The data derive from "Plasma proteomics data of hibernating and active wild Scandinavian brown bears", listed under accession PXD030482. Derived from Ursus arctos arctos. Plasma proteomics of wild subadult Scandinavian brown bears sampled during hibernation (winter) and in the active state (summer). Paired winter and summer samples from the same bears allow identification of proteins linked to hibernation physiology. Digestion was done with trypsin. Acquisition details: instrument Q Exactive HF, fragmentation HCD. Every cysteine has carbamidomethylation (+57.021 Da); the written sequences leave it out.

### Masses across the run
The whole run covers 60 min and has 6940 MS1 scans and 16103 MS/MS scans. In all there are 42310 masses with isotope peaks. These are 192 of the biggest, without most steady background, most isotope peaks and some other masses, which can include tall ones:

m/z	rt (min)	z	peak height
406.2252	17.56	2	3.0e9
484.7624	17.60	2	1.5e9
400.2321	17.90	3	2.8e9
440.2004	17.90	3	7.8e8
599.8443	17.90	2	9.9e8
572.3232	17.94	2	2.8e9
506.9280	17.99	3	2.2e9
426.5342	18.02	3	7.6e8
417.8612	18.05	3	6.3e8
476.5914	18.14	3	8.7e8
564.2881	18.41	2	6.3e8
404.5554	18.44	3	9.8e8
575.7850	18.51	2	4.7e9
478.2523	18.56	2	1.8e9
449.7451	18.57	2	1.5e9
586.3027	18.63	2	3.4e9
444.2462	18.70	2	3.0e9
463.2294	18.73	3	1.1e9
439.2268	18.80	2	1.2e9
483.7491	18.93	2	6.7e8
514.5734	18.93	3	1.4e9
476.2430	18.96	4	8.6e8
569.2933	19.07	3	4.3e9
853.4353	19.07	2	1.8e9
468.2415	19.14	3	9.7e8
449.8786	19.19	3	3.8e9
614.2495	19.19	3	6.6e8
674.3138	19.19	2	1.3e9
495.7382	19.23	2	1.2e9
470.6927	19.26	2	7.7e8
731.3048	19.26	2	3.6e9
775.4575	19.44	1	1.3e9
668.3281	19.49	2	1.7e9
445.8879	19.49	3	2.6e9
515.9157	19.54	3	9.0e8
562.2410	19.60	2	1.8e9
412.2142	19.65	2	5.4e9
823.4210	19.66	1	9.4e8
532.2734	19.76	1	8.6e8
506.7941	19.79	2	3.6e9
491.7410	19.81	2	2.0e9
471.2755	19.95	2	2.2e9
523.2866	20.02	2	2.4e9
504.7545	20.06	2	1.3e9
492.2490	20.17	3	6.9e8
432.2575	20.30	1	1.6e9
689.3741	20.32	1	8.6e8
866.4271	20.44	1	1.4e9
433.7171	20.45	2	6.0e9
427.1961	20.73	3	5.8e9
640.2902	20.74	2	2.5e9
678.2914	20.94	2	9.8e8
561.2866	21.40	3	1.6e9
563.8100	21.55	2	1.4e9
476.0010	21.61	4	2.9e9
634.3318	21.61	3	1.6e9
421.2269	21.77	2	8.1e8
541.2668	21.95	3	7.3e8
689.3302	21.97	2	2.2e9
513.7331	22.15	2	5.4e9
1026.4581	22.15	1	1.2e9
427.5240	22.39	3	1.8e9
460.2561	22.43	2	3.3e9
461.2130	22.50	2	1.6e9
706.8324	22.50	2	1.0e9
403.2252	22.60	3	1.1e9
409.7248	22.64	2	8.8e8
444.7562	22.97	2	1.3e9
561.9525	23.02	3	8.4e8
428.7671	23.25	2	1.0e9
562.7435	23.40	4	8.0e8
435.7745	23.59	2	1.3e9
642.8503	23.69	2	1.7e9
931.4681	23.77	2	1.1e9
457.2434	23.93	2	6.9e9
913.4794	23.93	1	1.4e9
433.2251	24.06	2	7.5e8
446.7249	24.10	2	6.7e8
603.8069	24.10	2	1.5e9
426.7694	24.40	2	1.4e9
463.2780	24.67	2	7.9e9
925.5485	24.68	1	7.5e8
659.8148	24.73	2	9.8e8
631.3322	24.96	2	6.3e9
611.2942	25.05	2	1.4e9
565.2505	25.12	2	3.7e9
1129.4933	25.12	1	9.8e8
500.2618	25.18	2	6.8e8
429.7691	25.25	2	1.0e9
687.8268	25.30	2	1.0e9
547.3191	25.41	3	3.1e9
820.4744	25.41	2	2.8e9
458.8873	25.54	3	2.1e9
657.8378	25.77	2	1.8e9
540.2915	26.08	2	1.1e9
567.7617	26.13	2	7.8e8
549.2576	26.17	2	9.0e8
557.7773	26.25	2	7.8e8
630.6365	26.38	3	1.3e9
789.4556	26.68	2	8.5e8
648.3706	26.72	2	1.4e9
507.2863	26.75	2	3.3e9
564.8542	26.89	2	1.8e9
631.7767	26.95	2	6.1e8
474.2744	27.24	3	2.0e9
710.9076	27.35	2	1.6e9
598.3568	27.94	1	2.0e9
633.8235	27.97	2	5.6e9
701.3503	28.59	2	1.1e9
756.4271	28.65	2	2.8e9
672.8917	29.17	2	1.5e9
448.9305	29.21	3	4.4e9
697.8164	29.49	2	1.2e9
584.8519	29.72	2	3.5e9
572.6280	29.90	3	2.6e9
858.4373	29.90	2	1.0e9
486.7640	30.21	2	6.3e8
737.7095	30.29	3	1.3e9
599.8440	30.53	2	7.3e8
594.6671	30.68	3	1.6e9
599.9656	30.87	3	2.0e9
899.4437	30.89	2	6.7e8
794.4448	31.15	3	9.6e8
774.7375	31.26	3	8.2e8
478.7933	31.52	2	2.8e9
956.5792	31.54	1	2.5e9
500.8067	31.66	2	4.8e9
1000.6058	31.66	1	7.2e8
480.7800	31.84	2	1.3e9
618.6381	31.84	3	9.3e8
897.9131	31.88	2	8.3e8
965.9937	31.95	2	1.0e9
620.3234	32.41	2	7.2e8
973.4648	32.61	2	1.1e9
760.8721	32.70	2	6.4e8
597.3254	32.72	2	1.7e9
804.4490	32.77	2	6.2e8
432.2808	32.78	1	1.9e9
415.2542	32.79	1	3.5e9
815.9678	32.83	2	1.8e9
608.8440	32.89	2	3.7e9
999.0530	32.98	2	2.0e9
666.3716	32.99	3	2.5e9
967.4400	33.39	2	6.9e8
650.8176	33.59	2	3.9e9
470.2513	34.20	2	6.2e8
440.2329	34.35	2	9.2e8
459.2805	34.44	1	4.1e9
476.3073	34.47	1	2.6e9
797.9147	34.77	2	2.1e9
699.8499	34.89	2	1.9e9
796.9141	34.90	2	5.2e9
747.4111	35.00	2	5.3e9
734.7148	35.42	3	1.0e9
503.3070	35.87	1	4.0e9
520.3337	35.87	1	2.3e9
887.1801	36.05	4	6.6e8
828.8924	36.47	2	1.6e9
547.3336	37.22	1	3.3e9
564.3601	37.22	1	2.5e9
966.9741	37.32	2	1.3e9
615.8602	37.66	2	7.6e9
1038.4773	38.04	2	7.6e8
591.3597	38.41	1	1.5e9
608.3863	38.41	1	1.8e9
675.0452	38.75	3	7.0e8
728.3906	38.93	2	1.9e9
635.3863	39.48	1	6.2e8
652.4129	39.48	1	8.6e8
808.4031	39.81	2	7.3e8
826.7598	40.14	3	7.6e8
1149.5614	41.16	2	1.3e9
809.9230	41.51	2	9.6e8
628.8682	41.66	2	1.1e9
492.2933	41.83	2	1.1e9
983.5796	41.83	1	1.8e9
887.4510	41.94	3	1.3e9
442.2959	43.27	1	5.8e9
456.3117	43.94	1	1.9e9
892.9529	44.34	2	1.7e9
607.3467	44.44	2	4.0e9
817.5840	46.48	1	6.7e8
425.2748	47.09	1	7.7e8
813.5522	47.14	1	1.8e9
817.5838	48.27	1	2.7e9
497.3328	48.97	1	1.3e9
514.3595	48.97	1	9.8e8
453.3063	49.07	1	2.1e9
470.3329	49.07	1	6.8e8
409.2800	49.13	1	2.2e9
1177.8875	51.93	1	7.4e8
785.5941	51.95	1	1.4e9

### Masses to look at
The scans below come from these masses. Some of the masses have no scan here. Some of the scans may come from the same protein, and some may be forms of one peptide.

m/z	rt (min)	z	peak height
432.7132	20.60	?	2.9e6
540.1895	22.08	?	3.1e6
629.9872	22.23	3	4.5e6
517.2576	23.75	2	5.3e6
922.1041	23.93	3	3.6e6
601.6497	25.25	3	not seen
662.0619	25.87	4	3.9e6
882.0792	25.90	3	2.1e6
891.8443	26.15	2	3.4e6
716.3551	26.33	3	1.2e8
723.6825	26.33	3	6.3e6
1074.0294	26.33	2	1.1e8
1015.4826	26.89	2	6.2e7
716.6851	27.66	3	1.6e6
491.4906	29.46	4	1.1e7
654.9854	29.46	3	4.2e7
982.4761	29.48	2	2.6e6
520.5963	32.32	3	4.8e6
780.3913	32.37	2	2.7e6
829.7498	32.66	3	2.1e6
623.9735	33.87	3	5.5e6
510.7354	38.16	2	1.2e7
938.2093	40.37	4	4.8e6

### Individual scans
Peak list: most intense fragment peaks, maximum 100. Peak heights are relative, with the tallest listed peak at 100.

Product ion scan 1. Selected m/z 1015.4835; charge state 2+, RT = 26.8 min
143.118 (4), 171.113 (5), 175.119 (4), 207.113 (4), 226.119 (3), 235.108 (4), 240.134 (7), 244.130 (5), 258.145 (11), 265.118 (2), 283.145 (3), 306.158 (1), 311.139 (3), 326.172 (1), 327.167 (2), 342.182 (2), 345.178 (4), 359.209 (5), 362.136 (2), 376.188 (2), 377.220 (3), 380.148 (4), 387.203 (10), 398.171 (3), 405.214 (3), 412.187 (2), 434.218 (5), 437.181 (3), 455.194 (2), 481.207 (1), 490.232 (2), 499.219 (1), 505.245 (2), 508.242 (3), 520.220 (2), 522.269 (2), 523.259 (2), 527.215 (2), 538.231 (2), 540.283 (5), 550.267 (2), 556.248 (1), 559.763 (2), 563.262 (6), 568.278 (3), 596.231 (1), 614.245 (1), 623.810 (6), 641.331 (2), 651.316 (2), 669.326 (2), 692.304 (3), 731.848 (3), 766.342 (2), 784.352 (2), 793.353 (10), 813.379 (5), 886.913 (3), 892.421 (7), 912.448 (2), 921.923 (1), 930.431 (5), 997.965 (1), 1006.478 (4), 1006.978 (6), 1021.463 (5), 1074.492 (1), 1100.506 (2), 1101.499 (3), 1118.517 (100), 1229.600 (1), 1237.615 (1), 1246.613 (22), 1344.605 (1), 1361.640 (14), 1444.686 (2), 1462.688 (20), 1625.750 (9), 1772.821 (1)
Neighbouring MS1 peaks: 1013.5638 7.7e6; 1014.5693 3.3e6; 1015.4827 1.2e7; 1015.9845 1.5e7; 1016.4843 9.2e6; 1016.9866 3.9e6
Putative IDs:
1. GLSFYTDKPEVTEEQMR [near certain, 99%]
From: Alpha-1-acid glycoprotein (LOC103680130, A0A384DLK6, Ursus maritimus)
Fragment annotation:
  143.12 a2
  171.11 b2
  175.12 y1
  207.11 int. SF-CO
  235.11 int. SF
  240.13 b3-H2O
  244.13 int. DK
  258.15 b3
  265.12 int. YT
  283.15 int. FY-CO
  306.16 y2
  311.14 int. FY
  326.17 int. PEV
  327.17 int. TDK-H2O
  345.18 int. TDK
  362.14 int. YTD-H2O
  377.22 a4
  380.15 int. YTD
  387.20 b4-H2O
  398.17 int. SFY
  405.21 b4
  412.19 int. FYT
  434.22 y3
  499.22 int. SFYT
  508.24 int. YTDK
  527.22 int. FYTD
  540.28 a5
  550.27 b5-H2O
  559.76 y9++
  563.26 y4
  568.28 b5
  623.81 y10++
  641.33 a6
  651.32 b6-H2O
  669.33 b6
  692.30 y5
  731.85 y12++
  766.34 b7-H2O
  784.35 b7
  793.35 y6
  813.38 y13++
  886.91 y14++
  892.42 y7
  912.45 b8
  921.92 y15-NH3++
  930.43 y15++
  1006.48 p-H2O++
  1006.98 p-NH3++
  1021.46 y8
  1100.51 y9-H2O
  1101.50 y9-NH3
  1118.52 y9
  1237.62 b11
  1246.61 y10
  1344.61 y11-NH3
  1361.64 y11
  1444.69 y12-H2O
  1462.69 y12
  1625.75 y13
  1772.82 y14

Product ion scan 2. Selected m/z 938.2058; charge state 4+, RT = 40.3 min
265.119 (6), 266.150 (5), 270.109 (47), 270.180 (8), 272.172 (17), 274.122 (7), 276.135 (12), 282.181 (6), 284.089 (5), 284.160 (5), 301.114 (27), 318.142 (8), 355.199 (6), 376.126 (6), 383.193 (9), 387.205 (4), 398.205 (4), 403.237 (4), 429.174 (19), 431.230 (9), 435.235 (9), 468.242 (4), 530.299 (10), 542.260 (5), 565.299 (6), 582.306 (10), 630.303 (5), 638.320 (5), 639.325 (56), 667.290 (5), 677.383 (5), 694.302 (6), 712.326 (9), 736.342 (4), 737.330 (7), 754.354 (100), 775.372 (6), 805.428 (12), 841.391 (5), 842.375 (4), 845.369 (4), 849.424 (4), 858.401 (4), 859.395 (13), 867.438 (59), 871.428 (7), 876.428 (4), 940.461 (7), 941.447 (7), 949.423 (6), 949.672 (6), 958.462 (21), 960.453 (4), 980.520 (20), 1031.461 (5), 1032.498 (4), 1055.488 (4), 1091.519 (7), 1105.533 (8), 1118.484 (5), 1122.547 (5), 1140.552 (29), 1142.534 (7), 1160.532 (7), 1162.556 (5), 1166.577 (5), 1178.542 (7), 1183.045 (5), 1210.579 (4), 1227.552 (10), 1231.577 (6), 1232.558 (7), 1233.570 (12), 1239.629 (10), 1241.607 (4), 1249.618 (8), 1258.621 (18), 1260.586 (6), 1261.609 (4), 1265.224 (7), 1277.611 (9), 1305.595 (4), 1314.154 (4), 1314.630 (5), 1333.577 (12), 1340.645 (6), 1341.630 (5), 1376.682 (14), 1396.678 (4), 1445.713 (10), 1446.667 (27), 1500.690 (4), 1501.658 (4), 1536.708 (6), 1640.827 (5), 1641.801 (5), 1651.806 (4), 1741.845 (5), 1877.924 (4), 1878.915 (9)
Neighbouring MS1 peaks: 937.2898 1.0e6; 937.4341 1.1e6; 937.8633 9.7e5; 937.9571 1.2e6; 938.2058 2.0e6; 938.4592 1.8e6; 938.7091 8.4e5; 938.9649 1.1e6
Putative IDs:
1. NDAQPSVFVFQPSPDQLHTGSASVVCLLN[Deamidated]GFYPR isolated at M+1 [very likely, 90%]
From: Ig-like domain-containing protein (A0A452TS12, Ursus maritimus)
Fragment annotation:
  266.15 int. PSV-H2O
  272.17 y2
  274.12 int. CL
  276.14 int. FQ
  284.09 b3-NH3
  284.16 int. PSV
  301.11 b3
  387.21 int. CLL
  429.17 b4
  431.23 int. PSVF
  435.24 y3
  530.30 int. PSVFV
  582.31 y4
  639.33 y5
  712.33 b7
  737.33 y6-NH3
  754.35 y6
  841.39 b8-H2O
  842.38 b8-NH3
  859.40 b8
  867.44 y7
  871.43 y16++
  940.46 b9-H2O
  958.46 b9
  980.52 y8
  1105.53 b10
  1140.55 y9
  1162.56 b22++
  1166.58 y21++
  1239.63 y10
  1249.62 y23-H2O++
  1258.62 y23++
  1445.71 y26++
  1640.83 y15
  1651.81 y30-H2O++
  1741.85 y16
  1878.92 y17

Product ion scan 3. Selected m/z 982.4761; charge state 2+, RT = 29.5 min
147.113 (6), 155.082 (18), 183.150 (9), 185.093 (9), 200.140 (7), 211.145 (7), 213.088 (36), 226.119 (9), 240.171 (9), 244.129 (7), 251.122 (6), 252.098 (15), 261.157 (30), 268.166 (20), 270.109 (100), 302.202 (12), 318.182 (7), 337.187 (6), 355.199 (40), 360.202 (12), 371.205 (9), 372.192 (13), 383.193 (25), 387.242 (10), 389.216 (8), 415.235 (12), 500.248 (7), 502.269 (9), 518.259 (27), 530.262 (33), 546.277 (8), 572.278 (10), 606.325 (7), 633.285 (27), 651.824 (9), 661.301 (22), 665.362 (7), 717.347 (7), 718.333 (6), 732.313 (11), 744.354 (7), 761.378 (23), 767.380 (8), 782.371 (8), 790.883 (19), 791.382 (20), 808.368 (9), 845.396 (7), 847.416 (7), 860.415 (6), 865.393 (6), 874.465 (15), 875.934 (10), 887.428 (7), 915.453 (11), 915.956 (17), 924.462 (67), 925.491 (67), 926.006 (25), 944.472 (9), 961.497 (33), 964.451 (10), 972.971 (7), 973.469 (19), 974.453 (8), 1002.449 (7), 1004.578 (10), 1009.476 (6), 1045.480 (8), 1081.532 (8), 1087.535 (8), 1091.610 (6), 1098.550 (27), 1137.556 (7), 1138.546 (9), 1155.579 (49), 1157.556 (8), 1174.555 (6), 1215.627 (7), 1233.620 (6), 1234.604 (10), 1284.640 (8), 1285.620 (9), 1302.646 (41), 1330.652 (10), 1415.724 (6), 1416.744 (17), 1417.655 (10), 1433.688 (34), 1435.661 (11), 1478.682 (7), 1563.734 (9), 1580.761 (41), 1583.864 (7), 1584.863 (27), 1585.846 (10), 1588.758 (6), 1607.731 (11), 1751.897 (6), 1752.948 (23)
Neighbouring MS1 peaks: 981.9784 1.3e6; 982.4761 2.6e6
Putative IDs:
1. DPGIFMFGHSLKDEQNK isolated at M+1 [near certain, 99%]
From: a variant or close relative of Alpha-1-acid glycoprotein (LOC103680130, A0A384DLK6, Ursus maritimus)
Fragment annotation:
  147.11 y1
  155.08 int. PG
  185.09 a2
  213.09 b2
  244.13 y2-NH3
  252.10 b3-H2O
  261.16 y2
  268.17 int. PGI
  270.11 b3
  318.18 int. GIF
  355.20 a4
  371.21 y3-H2O
  372.19 y3-NH3
  383.19 b4
  389.22 y3
  415.24 int. PGIF
  500.25 y4-H2O
  502.27 a5
  518.26 y4
  530.26 b5
  546.28 int. PGIFM
  633.29 y5
  651.82 y11++
  661.30 b6
  717.35 y12++
  744.35 y6-NH3
  761.38 y6
  782.37 y13-NH3++
  790.88 y13++
  791.38 y13++ 13C
  808.37 b7
  847.42 y14++
  865.39 b8
  874.47 y7
  875.93 y15++
  915.45 y16-H2O++
  915.96 y16-NH3++
  924.46 y16++
  944.47 y8-NH3
  961.50 y8
  972.97 p-H2O++
  973.47 p-NH3++
  974.45 a9
  1002.45 b9
  1081.53 y9-NH3
  1098.55 y9
  1137.56 y10-H2O
  1138.55 y10-NH3
  1155.58 y10
  1284.64 y11-H2O
  1285.62 y11-NH3
  1302.65 y11
  1330.65 b12
  1433.69 y12
  1563.73 y13-NH3
  1580.76 y13

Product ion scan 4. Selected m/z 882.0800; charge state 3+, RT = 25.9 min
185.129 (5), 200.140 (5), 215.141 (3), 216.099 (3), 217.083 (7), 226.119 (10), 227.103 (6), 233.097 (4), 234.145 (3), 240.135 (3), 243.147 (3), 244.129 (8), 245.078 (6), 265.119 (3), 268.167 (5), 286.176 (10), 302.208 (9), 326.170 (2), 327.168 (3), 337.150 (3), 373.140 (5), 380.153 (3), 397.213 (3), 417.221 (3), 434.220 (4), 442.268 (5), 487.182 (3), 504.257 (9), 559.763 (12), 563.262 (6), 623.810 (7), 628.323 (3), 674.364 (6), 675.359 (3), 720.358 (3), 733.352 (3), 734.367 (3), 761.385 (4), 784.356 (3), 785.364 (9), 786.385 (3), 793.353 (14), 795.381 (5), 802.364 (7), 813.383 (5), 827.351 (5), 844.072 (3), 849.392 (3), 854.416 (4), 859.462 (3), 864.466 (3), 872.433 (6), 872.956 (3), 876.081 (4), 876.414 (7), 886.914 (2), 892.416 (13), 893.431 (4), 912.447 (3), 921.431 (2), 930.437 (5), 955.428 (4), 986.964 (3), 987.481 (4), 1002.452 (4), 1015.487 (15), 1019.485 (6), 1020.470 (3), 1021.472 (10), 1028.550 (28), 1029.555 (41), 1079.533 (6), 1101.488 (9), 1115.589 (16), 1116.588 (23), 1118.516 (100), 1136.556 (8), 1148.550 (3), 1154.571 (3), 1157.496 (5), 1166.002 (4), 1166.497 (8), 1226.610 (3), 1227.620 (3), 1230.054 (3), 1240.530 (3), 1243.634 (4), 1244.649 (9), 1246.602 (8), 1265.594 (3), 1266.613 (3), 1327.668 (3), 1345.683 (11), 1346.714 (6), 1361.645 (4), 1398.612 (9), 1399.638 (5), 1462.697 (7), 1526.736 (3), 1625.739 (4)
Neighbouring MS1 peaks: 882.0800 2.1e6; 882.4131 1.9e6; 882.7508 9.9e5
Against scan 1, the neutral mass is about 614.27 Da heavier. The peaks in common include that scan's y10, y10++, y11, y12, y13, y13++, y14++ and y15++. Moved by the same mass: that scan's b4 to 1019.49 (b9 here), b7 to 1398.61 (b12 here), b8 to 1526.74 (b13 here).
Putative IDs:
1. DEQNKGLSFYTDKPEVTEEQMR [near certain, 99%]
From: Alpha-1-acid glycoprotein (LOC103680130, A0A384DLK6, Ursus maritimus)
Fragment annotation:
  217.08 a2
  227.10 int. PE
  243.15 int. NK
  244.13 int. DK
  245.08 b2
  265.12 int. YT
  326.17 int. PEV
  373.14 b3
  434.22 y3
  487.18 b4
  559.76 y9++
  563.26 y4
  623.81 y10++
  793.35 y6
  813.38 y13++
  854.42 b8-H2O
  876.08 p-H2O+++
  876.41 p-NH3+++
  886.91 y14++
  892.42 y7
  921.43 y15-H2O++
  930.44 y15++
  986.96 y16++
  1002.45 b9-NH3
  1015.49 y17++
  1019.49 b9
  1021.47 y8
  1079.53 y18++
  1101.49 y9-NH3
  1118.52 y9
  1136.56 y19++
  1246.60 y10
  1265.59 b11-H2O
  1361.65 y11
  1398.61 b12
  1462.70 y12
  1526.74 b13
  1625.74 y13

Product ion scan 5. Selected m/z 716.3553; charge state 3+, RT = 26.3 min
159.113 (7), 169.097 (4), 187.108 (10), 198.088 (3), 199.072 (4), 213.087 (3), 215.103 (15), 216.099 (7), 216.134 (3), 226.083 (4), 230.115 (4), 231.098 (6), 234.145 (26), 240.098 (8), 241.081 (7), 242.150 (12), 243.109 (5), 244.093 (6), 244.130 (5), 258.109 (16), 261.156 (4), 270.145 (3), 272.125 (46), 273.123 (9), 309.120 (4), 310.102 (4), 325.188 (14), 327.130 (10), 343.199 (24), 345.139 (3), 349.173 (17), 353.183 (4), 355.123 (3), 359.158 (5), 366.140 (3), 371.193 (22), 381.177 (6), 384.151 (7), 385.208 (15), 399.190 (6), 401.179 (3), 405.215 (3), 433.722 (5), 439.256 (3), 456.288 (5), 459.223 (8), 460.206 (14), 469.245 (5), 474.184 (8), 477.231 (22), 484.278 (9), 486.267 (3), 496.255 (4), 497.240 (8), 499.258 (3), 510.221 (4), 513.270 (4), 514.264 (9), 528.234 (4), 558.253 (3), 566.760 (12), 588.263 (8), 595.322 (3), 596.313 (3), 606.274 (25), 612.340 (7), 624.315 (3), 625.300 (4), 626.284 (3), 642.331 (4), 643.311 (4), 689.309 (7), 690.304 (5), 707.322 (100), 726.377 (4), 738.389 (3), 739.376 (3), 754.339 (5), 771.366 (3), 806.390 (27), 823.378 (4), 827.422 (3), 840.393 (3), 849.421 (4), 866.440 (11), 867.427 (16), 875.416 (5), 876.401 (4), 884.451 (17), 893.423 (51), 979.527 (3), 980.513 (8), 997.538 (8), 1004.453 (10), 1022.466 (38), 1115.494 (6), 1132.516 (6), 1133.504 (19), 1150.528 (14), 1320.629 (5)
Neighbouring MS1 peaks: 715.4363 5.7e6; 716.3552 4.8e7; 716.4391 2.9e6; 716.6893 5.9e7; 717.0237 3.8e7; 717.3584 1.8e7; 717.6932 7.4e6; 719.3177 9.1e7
Putative IDs:
1. VDGVIQNTGIQESVTEQDSK [near certain, 99%]
From: Ig-like domain-containing protein (A0A452TS12, Ursus maritimus)
Fragment annotation:
  187.11 a2
  198.09 int. NT-H2O
  213.09 int. TE-H2O
  215.10 b2
  216.10 int. NT
  216.13 y2-H2O
  230.12 y4-H2O++
  231.10 int. TE
  234.15 y2
  240.10 int. QE-H2O
  242.15 int. IQ
  243.11 int. QN
  244.09 int. QD
  244.13 a3
  258.11 int. QE
  272.13 b3
  327.13 int. QES-H2O
  343.20 a4
  345.14 int. QES
  349.17 y3
  353.18 b4-H2O
  359.16 int. TEQ
  371.19 b4
  385.21 int. DGVI
  401.18 int. QNTG
  459.22 y4-H2O
  460.21 y4-NH3
  474.18 int. TEQD
  477.23 y4
  484.28 b5
  566.76 y10-H2O++
  588.26 y5-H2O
  606.27 y5
  612.34 b6
  689.31 y6-H2O
  707.32 y6
  726.38 b7
  806.39 y7
  827.42 b8
  866.44 b9-H2O
  867.43 b9-NH3
  875.42 y8-H2O
  876.40 y8-NH3
  884.45 b9
  893.42 y8
  979.53 b10-H2O
  980.51 b10-NH3
  997.54 b10
  1004.45 y9-H2O
  1022.47 y9
  1132.52 y10-H2O
  1133.50 y10-NH3
  1150.53 y10
  1320.63 y12

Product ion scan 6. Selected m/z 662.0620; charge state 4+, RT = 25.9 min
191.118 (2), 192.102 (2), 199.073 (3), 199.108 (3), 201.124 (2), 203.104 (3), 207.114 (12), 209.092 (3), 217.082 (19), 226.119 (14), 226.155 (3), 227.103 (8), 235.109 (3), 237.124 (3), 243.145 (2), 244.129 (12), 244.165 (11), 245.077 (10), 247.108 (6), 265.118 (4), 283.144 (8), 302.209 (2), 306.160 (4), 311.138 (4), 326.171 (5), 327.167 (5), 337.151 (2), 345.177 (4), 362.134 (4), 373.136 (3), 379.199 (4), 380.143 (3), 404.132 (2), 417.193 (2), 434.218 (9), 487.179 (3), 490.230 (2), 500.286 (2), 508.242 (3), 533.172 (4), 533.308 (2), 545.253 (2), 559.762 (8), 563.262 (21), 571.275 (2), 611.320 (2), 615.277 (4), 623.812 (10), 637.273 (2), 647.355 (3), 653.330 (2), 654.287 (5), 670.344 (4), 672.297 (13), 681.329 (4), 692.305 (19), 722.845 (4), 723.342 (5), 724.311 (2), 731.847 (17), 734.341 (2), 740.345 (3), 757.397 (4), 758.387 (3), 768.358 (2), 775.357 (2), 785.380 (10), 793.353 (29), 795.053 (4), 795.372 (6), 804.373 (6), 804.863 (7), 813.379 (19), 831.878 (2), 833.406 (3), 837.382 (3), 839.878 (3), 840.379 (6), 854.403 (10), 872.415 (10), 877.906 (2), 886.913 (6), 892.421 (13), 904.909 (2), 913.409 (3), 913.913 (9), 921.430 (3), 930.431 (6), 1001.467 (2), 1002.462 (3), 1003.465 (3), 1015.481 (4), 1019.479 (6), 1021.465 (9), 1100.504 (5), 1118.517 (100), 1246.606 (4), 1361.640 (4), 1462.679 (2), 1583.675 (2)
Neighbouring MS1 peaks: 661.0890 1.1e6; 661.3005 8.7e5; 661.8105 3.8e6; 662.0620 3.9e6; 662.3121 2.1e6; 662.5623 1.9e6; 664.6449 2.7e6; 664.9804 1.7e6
Putative IDs:
1. DEQNKGLSFYTDKPEVTEEQMR isolated at M+1 [near certain, 99%]
From: Alpha-1-acid glycoprotein (LOC103680130, A0A384DLK6, Ursus maritimus)
Fragment annotation:
  199.11 int. PE-CO
  201.12 int. LS
  207.11 int. SF-CO
  209.09 int. PE-H2O
  217.08 a2
  226.16 int. KP
  227.10 int. PE
  235.11 int. SF
  237.12 int. YT-CO
  243.15 int. NK
  244.13 int. DK
  245.08 b2
  247.11 int. YT-H2O
  265.12 int. YT
  283.14 int. FY-CO
  306.16 y2
  311.14 int. FY
  326.17 int. PEV
  327.17 int. TDK-H2O
  345.18 int. TDK
  362.13 int. YTD-H2O
  373.14 b3
  380.14 int. YTD
  417.19 y3-NH3
  434.22 y3
  487.18 b4
  508.24 int. YTDK
  545.25 y4-H2O
  559.76 y9++
  563.26 y4
  615.28 b5
  623.81 y10++
  654.29 b6-H2O
  672.30 b6
  681.33 y11++
  692.31 y5
  722.85 y12-H2O++
  723.34 y12-H2O++ 13C
  731.85 y12++
  768.36 b7-NH3
  785.38 b7
  793.35 y6
  804.37 y13-H2O++
  804.86 y13-NH3++
  813.38 y13++
  854.40 b8-H2O
  872.42 b8
  877.91 y14-H2O++
  886.91 y14++
  892.42 y7
  921.43 y15-H2O++
  930.43 y15++
  1001.47 b9-H2O
  1002.46 b9-NH3
  1003.47 b9-NH3 13C
  1015.48 y17++
  1019.48 b9
  1021.47 y8
  1100.50 y9-H2O
  1118.52 y9
  1246.61 y10
  1361.64 y11
  1462.68 y12

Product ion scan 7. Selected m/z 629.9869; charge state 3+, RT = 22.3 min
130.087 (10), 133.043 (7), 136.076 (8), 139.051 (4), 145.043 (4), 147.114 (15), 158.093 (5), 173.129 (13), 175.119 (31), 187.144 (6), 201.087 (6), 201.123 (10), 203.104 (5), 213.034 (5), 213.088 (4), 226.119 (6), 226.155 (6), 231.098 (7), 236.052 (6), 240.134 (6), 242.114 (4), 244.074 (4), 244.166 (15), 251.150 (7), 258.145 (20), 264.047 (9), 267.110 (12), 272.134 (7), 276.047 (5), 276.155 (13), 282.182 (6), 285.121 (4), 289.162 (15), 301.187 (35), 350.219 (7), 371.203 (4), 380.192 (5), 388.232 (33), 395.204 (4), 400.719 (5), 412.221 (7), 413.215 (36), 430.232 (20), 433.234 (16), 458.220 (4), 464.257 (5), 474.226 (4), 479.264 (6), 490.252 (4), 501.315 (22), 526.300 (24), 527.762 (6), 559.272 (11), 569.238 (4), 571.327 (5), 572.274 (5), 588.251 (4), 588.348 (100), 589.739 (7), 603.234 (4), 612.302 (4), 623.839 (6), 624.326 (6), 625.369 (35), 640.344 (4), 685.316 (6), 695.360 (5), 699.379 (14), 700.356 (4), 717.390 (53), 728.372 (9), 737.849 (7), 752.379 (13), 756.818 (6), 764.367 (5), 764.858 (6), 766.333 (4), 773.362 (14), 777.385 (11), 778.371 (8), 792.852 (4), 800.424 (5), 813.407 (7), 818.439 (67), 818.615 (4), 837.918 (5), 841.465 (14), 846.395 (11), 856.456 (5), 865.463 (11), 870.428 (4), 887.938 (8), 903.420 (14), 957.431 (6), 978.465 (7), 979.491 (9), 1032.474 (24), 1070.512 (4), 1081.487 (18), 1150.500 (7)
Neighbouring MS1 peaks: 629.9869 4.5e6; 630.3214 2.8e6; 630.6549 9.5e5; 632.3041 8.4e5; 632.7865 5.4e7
Putative IDs: no peptide assigned

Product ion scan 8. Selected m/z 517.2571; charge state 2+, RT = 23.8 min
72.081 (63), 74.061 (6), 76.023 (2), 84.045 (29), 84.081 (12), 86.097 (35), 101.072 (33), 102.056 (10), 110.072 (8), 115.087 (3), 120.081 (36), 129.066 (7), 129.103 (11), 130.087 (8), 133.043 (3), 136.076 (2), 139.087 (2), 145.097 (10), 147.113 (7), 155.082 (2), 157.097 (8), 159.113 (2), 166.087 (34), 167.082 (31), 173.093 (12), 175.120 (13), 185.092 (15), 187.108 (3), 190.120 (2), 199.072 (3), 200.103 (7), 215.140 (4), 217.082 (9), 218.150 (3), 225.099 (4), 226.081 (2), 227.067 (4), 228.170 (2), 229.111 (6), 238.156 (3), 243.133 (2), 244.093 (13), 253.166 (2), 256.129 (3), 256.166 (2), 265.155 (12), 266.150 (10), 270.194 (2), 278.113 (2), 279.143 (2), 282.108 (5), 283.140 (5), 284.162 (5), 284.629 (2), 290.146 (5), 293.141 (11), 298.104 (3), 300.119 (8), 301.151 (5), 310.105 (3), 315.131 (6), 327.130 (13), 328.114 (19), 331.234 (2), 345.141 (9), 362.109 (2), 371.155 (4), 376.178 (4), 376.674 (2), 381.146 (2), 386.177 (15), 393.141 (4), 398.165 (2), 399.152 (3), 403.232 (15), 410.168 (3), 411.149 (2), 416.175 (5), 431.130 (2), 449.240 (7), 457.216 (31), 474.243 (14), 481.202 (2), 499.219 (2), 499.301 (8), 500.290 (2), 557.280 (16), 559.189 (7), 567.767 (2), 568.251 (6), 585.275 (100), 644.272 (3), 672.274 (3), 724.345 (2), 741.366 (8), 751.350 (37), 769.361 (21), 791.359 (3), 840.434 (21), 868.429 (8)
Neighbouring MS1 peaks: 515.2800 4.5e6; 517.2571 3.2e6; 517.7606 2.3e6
Putative IDs:
1. RNDAQPSVF [very likely, 95%]
From: Ig-like domain-containing protein (A0A452TS12, Ursus maritimus)
Fragment annotation:
  72.08 immonium V
  84.05 immonium Q-NH3
  101.07 immonium Q
  120.08 immonium F
  157.10 int. PS-CO
  159.11 int. SV-CO
  166.09 y1
  167.08 int. PS-H2O
  185.09 int. PS
  187.11 int. SV
  200.10 int. AQ
  229.11 b4++
  265.16 y2
  266.15 int. PSV-H2O
  284.16 int. PSV
  284.63 b5-NH3++
  293.14 b5++
  315.13 int. DAQ
  376.18 b7-H2O++
  376.67 b7-NH3++
  386.18 b3
  449.24 y4
  457.22 b4
  557.28 a5
  568.25 b5-NH3
  585.28 b5
  741.37 a7
  751.35 b7-H2O
  769.36 b7
  840.43 a8
  868.43 b8

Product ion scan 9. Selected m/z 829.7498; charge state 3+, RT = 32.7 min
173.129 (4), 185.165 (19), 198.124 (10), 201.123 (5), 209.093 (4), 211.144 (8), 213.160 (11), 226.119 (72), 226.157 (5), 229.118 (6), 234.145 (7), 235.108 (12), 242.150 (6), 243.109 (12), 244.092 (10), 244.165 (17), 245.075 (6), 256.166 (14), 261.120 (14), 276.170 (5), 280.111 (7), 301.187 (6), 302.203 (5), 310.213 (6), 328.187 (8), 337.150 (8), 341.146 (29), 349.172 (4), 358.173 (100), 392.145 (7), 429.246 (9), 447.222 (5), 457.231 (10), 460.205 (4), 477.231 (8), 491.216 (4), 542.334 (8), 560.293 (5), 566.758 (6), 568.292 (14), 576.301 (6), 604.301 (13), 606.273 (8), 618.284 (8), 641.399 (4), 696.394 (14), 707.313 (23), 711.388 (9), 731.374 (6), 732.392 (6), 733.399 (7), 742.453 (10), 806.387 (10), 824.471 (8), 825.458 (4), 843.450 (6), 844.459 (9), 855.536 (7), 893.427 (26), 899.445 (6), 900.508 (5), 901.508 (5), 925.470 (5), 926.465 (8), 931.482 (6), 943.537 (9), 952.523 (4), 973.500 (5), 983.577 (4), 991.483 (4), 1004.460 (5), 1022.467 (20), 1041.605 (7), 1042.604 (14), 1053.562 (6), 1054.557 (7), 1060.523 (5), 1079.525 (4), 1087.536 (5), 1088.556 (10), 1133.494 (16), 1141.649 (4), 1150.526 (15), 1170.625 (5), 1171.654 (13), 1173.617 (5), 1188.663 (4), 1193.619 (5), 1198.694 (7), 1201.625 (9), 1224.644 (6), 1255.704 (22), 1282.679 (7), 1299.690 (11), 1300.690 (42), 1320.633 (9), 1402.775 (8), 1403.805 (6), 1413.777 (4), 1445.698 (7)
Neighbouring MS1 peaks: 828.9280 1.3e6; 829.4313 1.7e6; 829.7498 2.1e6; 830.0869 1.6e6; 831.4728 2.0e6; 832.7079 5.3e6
Relative to scan 5, the neutral mass is about 340.18 Da heavier. The peaks in common include that scan's y4, y5, y6, y7, y8, y9, y10 and y12. Shifted by that mass: that scan's b4 to 711.39 (b6 here), b5 to 824.47 (b7 here), b6 to 952.52 (b8 here), b9 to 1224.64 (b11 here).
Putative IDs:
1. [Delta:H(2)C(2)]-WKVDGVIQNTGIQESVTEQDSK [likely, 80%]
From: Ig-like domain-containing protein (A0A452TS12, Ursus maritimus), if the peptide is right
Fragment annotation:
  234.15 y2
  349.17 y3
  447.22 y8++
  460.21 y4-NH3
  477.23 y4
  566.76 y10-H2O++
  604.30 b11-NH3++
  606.27 y5
  707.31 y6
  711.39 b6
  733.40 b13++
  806.39 y7
  824.47 b7
  893.43 y8
  952.52 b8
  1004.46 y9-H2O
  1022.47 y9
  1133.49 y10-NH3
  1150.53 y10
  1224.64 b11
  1320.63 y12

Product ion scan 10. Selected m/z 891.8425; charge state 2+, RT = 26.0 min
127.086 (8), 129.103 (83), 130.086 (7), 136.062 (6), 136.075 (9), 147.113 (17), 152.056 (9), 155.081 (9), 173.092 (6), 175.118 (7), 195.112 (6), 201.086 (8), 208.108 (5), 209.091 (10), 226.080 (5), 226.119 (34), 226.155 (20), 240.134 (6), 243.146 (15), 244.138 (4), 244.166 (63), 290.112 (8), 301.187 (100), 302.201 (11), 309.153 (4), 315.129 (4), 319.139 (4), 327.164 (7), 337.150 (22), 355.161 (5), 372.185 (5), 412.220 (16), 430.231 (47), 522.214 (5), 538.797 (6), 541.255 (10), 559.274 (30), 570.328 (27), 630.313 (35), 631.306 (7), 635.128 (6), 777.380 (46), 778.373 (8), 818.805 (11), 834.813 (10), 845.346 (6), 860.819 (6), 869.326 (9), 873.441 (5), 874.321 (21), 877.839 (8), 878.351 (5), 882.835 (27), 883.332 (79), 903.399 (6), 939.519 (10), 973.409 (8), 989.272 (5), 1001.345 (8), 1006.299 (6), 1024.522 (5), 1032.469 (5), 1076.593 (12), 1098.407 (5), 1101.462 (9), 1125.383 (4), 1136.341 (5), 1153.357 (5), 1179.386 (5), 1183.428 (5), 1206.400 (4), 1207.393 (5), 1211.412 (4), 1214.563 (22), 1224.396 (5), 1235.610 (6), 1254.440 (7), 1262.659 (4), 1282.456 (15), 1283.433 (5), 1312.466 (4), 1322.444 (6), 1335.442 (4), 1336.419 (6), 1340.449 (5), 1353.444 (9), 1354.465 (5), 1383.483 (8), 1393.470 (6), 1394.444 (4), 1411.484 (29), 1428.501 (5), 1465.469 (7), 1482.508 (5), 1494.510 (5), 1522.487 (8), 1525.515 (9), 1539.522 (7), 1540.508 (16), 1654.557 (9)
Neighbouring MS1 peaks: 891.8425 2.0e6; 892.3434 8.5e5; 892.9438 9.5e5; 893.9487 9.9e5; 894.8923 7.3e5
Putative IDs: no reliable match

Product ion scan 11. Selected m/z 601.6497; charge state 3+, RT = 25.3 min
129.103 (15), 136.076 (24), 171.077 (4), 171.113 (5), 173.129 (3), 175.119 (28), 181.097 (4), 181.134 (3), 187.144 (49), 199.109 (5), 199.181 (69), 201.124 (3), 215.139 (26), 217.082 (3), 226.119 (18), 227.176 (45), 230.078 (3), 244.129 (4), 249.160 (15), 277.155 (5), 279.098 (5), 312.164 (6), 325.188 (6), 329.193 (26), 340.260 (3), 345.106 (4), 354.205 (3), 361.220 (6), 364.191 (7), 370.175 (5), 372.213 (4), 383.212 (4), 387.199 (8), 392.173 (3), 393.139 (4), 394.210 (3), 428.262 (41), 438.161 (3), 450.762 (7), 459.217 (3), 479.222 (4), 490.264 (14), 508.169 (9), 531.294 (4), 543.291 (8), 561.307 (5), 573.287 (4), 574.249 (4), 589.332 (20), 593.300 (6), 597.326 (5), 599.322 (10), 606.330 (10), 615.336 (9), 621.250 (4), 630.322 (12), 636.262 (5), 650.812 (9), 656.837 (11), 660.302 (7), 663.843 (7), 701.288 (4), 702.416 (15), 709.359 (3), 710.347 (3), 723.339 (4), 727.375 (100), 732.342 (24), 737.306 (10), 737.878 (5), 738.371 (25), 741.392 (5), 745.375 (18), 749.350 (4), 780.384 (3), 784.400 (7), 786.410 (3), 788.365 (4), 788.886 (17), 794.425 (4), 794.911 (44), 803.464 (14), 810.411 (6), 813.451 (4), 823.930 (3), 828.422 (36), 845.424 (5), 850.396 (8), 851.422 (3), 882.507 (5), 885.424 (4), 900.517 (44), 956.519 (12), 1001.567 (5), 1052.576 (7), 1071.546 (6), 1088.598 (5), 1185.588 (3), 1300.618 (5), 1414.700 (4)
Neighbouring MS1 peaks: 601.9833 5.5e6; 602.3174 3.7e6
Putative IDs:
1. LLIYDNDKTPSGVPDR [likely, 75%]
Fragment annotation:
  136.08 immonium Y
  175.12 y1
  199.18 a2
  226.12 int. SGV-H2O
  227.18 b2
  244.13 int. SGV
  340.26 b3
  345.11 int. DND
  364.19 y7++
  370.18 y3-NH3
  387.20 y3
  393.14 int. YDN
  508.17 int. YDND
  543.29 y5
  593.30 y11++
  630.32 y6
  650.81 y12++
  709.36 y7-H2O
  710.35 y7-NH3
  723.34 y13-H2O++
  727.38 y7
  732.34 y13++
  788.89 y14++
  810.41 y8-H2O
  828.42 y8
  845.42 y15++
  956.52 y9
  1071.55 y10
  1185.59 y11
  1300.62 y12

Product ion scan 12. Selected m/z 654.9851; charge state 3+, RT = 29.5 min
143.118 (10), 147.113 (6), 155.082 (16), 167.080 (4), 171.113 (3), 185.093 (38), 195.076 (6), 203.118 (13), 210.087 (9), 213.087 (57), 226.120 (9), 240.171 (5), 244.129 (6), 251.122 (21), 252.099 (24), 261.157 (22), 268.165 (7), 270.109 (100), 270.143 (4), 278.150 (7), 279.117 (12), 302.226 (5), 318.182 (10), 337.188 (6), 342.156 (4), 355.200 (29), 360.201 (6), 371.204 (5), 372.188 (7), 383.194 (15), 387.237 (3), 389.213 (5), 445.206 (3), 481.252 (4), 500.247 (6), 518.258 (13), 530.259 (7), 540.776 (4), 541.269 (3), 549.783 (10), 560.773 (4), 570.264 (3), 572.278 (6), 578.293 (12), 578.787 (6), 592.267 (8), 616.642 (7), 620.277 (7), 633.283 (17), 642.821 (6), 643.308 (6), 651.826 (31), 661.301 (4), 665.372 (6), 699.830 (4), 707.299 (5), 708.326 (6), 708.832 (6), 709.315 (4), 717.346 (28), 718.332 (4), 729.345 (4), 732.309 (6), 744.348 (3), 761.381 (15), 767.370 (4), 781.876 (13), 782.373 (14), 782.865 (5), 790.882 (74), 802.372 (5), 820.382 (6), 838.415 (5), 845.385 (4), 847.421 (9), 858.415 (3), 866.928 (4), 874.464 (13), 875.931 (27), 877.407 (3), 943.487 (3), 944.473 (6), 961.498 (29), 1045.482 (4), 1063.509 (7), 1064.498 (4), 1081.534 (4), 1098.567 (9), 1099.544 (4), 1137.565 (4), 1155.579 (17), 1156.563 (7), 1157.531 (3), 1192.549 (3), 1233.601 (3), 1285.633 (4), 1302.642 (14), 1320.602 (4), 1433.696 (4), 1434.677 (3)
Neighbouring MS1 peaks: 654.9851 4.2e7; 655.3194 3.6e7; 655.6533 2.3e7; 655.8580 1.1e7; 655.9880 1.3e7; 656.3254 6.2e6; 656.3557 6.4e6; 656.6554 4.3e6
Putative IDs:
1. DPGIFMFGHSLKDEQNK [near certain, 99%]
From: a variant or close relative of Alpha-1-acid glycoprotein (LOC103680130, A0A384DLK6, Ursus maritimus)
Fragment annotation:
  143.12 int. GI-CO
  147.11 y1
  155.08 int. PG
  171.11 int. GI
  185.09 a2
  195.08 b2-H2O
  213.09 b2
  244.13 y2-NH3
  251.12 y4-NH3++
  252.10 b3-H2O
  261.16 y2
  268.17 int. PGI
  270.11 b3
  279.12 int. FM
  318.18 int. GIF
  342.16 int. FGH
  355.20 a4
  371.20 y3-H2O
  372.19 y3-NH3
  383.19 b4
  389.21 y3
  481.25 y8++
  500.25 y4-H2O
  518.26 y4
  530.26 b5
  540.78 y9-H2O++
  541.27 y9-NH3++
  549.78 y9++
  578.29 y10++
  616.64 y16+++
  633.28 y5
  642.82 y11-H2O++
  643.31 y11-NH3++
  651.83 y11++
  661.30 b6
  708.83 y12-NH3++
  717.35 y12++
  744.35 y6-NH3
  761.38 y6
  781.88 y13-H2O++
  782.37 y13-NH3++
  790.88 y13++
  838.42 y14-H2O++
  847.42 y14++
  866.93 y15-H2O++
  874.46 y7
  875.93 y15++
  943.49 y8-H2O
  944.47 y8-NH3
  961.50 y8
  1081.53 y9-NH3
  1098.57 y9
  1137.57 y10-H2O
  1155.58 y10
  1285.63 y11-NH3
  1302.64 y11
  1433.70 y12

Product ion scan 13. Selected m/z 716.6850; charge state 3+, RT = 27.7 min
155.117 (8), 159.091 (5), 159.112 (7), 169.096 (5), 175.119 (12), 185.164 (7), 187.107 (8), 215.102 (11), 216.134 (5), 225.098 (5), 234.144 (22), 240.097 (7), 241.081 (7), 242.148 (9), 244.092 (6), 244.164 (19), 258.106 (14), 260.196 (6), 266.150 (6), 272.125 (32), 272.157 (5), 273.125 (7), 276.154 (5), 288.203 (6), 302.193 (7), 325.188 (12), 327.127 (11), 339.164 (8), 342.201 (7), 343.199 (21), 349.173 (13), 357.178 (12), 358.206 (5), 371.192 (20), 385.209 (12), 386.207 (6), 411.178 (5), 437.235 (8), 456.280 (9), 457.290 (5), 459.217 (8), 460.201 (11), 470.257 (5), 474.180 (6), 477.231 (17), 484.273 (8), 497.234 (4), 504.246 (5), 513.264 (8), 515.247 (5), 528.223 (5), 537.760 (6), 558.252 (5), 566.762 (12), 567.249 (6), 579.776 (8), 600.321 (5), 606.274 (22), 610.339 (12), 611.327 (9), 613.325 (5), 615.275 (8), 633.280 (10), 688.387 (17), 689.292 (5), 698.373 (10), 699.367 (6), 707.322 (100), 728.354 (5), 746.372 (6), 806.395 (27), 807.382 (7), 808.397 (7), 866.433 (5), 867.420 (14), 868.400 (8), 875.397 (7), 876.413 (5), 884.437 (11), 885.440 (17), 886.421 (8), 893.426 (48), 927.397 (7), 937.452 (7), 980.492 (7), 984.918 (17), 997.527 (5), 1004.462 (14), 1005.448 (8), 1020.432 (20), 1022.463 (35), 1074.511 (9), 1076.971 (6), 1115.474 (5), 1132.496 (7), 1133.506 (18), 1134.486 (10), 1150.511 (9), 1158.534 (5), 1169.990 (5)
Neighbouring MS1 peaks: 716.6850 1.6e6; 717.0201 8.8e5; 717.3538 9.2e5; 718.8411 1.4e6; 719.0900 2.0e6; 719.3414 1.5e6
Against scan 5, this peptide measures about 0.99 Da heavier. The peaks in common include that scan's y3, y4, y5, y6, y7, y8, y9 and y10. Moved by the same mass: that scan's b9 to 885.44.
Putative IDs:
1. VDGVIQN[Deamidated]TGIQESVTEQDSK [toss-up, 55%]
2. VDGVIQ[Deamidated]NTGIQESVTEQDSK [long shot, 30%]
3. VDGVIQNTGIQESVTEQDSK isolated at M+1 [long shot, 10%]
From: Ig-like domain-containing protein (A0A452TS12, Ursus maritimus)
Fragment annotation for the first candidate:
  187.11 a2
  215.10 b2
  216.13 y2-H2O
  234.14 y2
  242.15 int. IQ
  244.09 int. QN[Deamidated]
  272.13 b3
  343.20 a4
  349.17 y3
  357.18 int. IQN[Deamidated]
  371.19 b4
  385.21 int. DGVI
  456.28 a5
  459.22 y4-H2O
  460.20 y4-NH3
  474.18 int. TEQD
  477.23 y4
  484.27 b5
  566.76 y10-H2O++
  567.25 y10-NH3++
  606.27 y5
  707.32 y6
  806.40 y7
  867.42 b9-H2O
  868.40 b9-NH3
  875.40 y8-H2O
  885.44 b9
  893.43 y8
  980.49 b10-H2O
  1004.46 y9-H2O
  1005.45 y9-NH3
  1022.46 y9
  1132.50 y10-H2O
  1133.51 y10-NH3
  1150.51 y10

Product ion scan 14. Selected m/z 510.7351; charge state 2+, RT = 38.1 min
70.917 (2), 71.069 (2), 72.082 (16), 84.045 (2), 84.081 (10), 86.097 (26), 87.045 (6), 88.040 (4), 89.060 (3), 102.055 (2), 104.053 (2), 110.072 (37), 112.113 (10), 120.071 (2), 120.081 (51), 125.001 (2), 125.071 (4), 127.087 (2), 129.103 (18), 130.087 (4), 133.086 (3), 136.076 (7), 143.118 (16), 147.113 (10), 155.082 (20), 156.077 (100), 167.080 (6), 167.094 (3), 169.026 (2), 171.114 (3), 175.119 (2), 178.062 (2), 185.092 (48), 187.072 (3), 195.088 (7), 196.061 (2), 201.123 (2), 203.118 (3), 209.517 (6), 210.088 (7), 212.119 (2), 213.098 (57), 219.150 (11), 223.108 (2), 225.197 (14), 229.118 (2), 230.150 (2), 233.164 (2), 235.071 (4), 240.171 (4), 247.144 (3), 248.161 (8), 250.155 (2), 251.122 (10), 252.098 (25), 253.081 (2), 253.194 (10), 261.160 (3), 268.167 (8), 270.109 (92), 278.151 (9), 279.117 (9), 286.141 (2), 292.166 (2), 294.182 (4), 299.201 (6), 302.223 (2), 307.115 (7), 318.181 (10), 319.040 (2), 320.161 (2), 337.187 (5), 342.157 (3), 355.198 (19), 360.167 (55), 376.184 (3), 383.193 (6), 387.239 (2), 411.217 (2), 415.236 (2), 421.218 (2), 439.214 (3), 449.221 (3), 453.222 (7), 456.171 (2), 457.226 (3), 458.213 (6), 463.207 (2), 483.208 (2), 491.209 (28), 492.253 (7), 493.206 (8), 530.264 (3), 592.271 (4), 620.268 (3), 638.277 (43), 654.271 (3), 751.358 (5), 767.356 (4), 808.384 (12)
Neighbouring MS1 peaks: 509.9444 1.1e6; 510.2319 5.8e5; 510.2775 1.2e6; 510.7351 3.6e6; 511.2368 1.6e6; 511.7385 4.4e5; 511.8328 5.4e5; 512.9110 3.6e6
Compared with scan 12, this peptide measures about 942.48 Da lighter. Shared peaks include scan 12's b3, b4 and b5. Shifted by that mass, divided by the ion's charge: that scan's y10 to 213.10 (y2 here), y11 to 360.17 (y3 here), y12 to 491.21 (y4 here), y14++ to 376.18 (y6++ here).
Putative IDs:
1. DPGIFMFGH [near certain, 99%]
From: a variant or close relative of Alpha-1-acid glycoprotein (LOC103680130, A0A384DLK6, Ursus maritimus)
Fragment annotation:
  86.10 immonium L/I
  88.04 a1
  104.05 immonium M
  110.07 immonium H
  120.08 immonium F
  127.09 int. PG-CO
  143.12 int. GI-CO
  155.08 int. PG
  156.08 y1
  171.11 int. GI
  185.09 a2
  195.09 y2-H2O
  213.10 y2
  233.16 int. IF-CO
  251.12 int. FM-CO
  252.10 b3-H2O
  261.16 int. IF
  268.17 int. PGI
  270.11 b3
  279.12 int. FM
  318.18 int. GIF
  342.16 y3-H2O
  355.20 a4
  360.17 y3
  376.18 y6++
  383.19 b4
  415.24 int. PGIF
  449.22 int. GIFM
  453.22 y8++
  483.21 int. FMFG
  491.21 y4
  530.26 b5
  638.28 y5
  751.36 y6

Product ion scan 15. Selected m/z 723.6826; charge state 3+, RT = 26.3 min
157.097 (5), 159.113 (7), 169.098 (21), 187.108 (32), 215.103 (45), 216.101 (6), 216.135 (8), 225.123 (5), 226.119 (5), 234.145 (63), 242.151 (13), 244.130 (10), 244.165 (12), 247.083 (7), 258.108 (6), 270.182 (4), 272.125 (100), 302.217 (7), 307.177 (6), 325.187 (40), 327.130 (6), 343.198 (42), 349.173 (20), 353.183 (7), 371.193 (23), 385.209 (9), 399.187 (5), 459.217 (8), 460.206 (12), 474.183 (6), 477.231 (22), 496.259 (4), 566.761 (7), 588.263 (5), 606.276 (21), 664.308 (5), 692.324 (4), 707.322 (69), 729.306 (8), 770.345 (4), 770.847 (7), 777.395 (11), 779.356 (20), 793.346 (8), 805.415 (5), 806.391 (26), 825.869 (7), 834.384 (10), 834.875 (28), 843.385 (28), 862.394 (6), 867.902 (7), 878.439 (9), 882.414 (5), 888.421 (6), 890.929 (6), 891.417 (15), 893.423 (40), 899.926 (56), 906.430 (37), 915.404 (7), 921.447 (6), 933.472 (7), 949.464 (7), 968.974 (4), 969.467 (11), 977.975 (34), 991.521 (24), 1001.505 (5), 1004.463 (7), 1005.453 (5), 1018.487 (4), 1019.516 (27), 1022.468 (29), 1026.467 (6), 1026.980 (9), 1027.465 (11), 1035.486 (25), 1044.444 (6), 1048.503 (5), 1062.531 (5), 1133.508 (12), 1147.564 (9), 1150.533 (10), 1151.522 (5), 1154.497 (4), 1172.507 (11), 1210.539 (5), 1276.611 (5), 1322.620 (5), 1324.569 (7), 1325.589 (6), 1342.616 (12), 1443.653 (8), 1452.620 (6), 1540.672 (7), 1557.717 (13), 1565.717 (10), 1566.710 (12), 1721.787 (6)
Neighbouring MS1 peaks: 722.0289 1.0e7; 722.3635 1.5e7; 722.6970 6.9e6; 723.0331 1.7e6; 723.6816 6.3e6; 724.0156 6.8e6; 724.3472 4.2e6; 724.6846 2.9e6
Putative IDs: no confident match

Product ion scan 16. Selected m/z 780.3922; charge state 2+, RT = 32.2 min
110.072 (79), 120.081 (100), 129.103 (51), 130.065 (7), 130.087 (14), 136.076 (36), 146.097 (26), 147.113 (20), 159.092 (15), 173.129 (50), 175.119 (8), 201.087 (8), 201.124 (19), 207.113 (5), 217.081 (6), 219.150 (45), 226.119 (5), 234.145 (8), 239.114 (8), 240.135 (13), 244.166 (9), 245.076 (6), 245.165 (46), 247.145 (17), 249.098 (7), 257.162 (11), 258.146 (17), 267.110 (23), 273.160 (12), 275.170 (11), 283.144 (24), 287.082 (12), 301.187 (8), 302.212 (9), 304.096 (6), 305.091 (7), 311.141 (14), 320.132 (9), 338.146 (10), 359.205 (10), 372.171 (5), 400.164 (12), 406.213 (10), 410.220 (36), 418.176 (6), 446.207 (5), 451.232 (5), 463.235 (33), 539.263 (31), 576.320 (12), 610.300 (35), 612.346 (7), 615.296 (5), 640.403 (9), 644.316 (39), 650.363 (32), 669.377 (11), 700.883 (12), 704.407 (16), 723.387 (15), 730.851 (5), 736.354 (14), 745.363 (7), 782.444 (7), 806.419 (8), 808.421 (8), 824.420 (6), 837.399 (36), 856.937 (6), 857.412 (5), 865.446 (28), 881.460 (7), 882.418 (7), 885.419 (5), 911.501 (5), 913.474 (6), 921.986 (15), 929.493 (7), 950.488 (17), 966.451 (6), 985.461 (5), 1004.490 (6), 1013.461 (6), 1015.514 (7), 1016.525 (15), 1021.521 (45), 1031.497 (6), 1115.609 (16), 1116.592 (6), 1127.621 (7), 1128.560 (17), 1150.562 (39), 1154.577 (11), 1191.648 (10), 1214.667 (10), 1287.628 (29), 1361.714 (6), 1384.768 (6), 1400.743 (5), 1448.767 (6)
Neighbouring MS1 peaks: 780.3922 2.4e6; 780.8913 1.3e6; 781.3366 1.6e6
Putative IDs:
1. [Delta:H(2)C(2)]-VFHEAITCIGMQK [very likely, 85%]
From: Alpha-1-acid glycoprotein (LOC103680130, A0A384DLK6, Ursus maritimus)
Fragment annotation:
  110.07 immonium H
  120.08 immonium F
  129.10 y1-H2O
  130.09 y1-NH3
  147.11 y1
  201.09 int. EA
  239.11 int. HE-CO
  245.17 a2
  249.10 int. HE-H2O
  257.16 y2-H2O
  258.15 y2-NH3
  267.11 int. HE
  273.16 b2
  275.17 y2
  338.15 int. HEA
  406.21 y3
  410.22 b3
  446.21 y4-NH3
  451.23 int. HEAI
  463.24 y4
  539.26 b4
  576.32 y5
  610.30 b5
  644.32 y11++
  723.39 b6
  736.35 y6
  806.42 b7-H2O
  837.40 y7
  950.49 y8
  966.45 b8-H2O
  1004.49 y9-NH3
  1021.52 y9
  1150.56 y10
  1154.58 b10
  1287.63 y11

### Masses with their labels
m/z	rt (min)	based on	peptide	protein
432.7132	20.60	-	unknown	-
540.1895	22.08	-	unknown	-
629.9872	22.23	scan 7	unknown	-
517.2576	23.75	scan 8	RNDAQPSVF	Ig-like domain-containing protein (A0A452TS12)
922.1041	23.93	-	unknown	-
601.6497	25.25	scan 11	LLIYDNDKTPSGVPDR (uncertain)	-
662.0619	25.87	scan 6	DEQNKGLSFYTDKPEVTEEQMR isolated at M+1	Alpha-1-acid glycoprotein (A0A384DLK6)
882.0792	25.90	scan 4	DEQNKGLSFYTDKPEVTEEQMR	Alpha-1-acid glycoprotein (A0A384DLK6)
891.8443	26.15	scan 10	unknown	-
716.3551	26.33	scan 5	VDGVIQNTGIQESVTEQDSK	Ig-like domain-containing protein (A0A452TS12)
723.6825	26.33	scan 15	unknown	-
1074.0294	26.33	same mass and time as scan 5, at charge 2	VDGVIQNTGIQESVTEQDSK	Ig-like domain-containing protein (A0A452TS12)
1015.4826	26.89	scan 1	GLSFYTDKPEVTEEQMR	Alpha-1-acid glycoprotein (A0A384DLK6)
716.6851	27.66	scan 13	VDGVIQN[Deamidated]TGIQESVTEQDSK (modification uncertain)	Ig-like domain-containing protein (A0A452TS12)
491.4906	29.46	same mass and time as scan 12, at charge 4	DPGIFMFGHSLKDEQNK	a variant or close relative of Alpha-1-acid glycoprotein (A0A384DLK6)
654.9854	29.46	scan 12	DPGIFMFGHSLKDEQNK	a variant or close relative of Alpha-1-acid glycoprotein (A0A384DLK6)
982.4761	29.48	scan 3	DPGIFMFGHSLKDEQNK isolated at M+1	a variant or close relative of Alpha-1-acid glycoprotein (A0A384DLK6)
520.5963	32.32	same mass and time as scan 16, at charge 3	[Delta:H(2)C(2)]-VFHEAITCIGMQK	Alpha-1-acid glycoprotein (A0A384DLK6)
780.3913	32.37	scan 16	[Delta:H(2)C(2)]-VFHEAITCIGMQK	Alpha-1-acid glycoprotein (A0A384DLK6)
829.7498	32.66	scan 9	[Delta:H(2)C(2)]-WKVDGVIQNTGIQESVTEQDSK (uncertain)	Ig-like domain-containing protein (A0A452TS12), if the peptide is right
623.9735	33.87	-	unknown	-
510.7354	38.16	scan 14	DPGIFMFGH	a variant or close relative of Alpha-1-acid glycoprotein (A0A384DLK6)
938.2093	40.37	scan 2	NDAQPSVFVFQPSPDQLHTGSASVVCLLN[Deamidated]GFYPR isolated at M+1	Ig-like domain-containing protein (A0A452TS12)

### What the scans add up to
- Scans 1, 3, 4, 6, 12, 14 and 16: 5 peptides of Alpha-1-acid glycoprotein (LOC103680130, A0A384DLK6, Ursus maritimus) or of its close relatives.
- Scans 2, 5, 8 and 13: 3 peptides of Ig-like domain-containing protein (A0A452TS12, Ursus maritimus). These scans cover residues 118-152 and 160-179 of its 228 residues. Scan 9 may belong here too.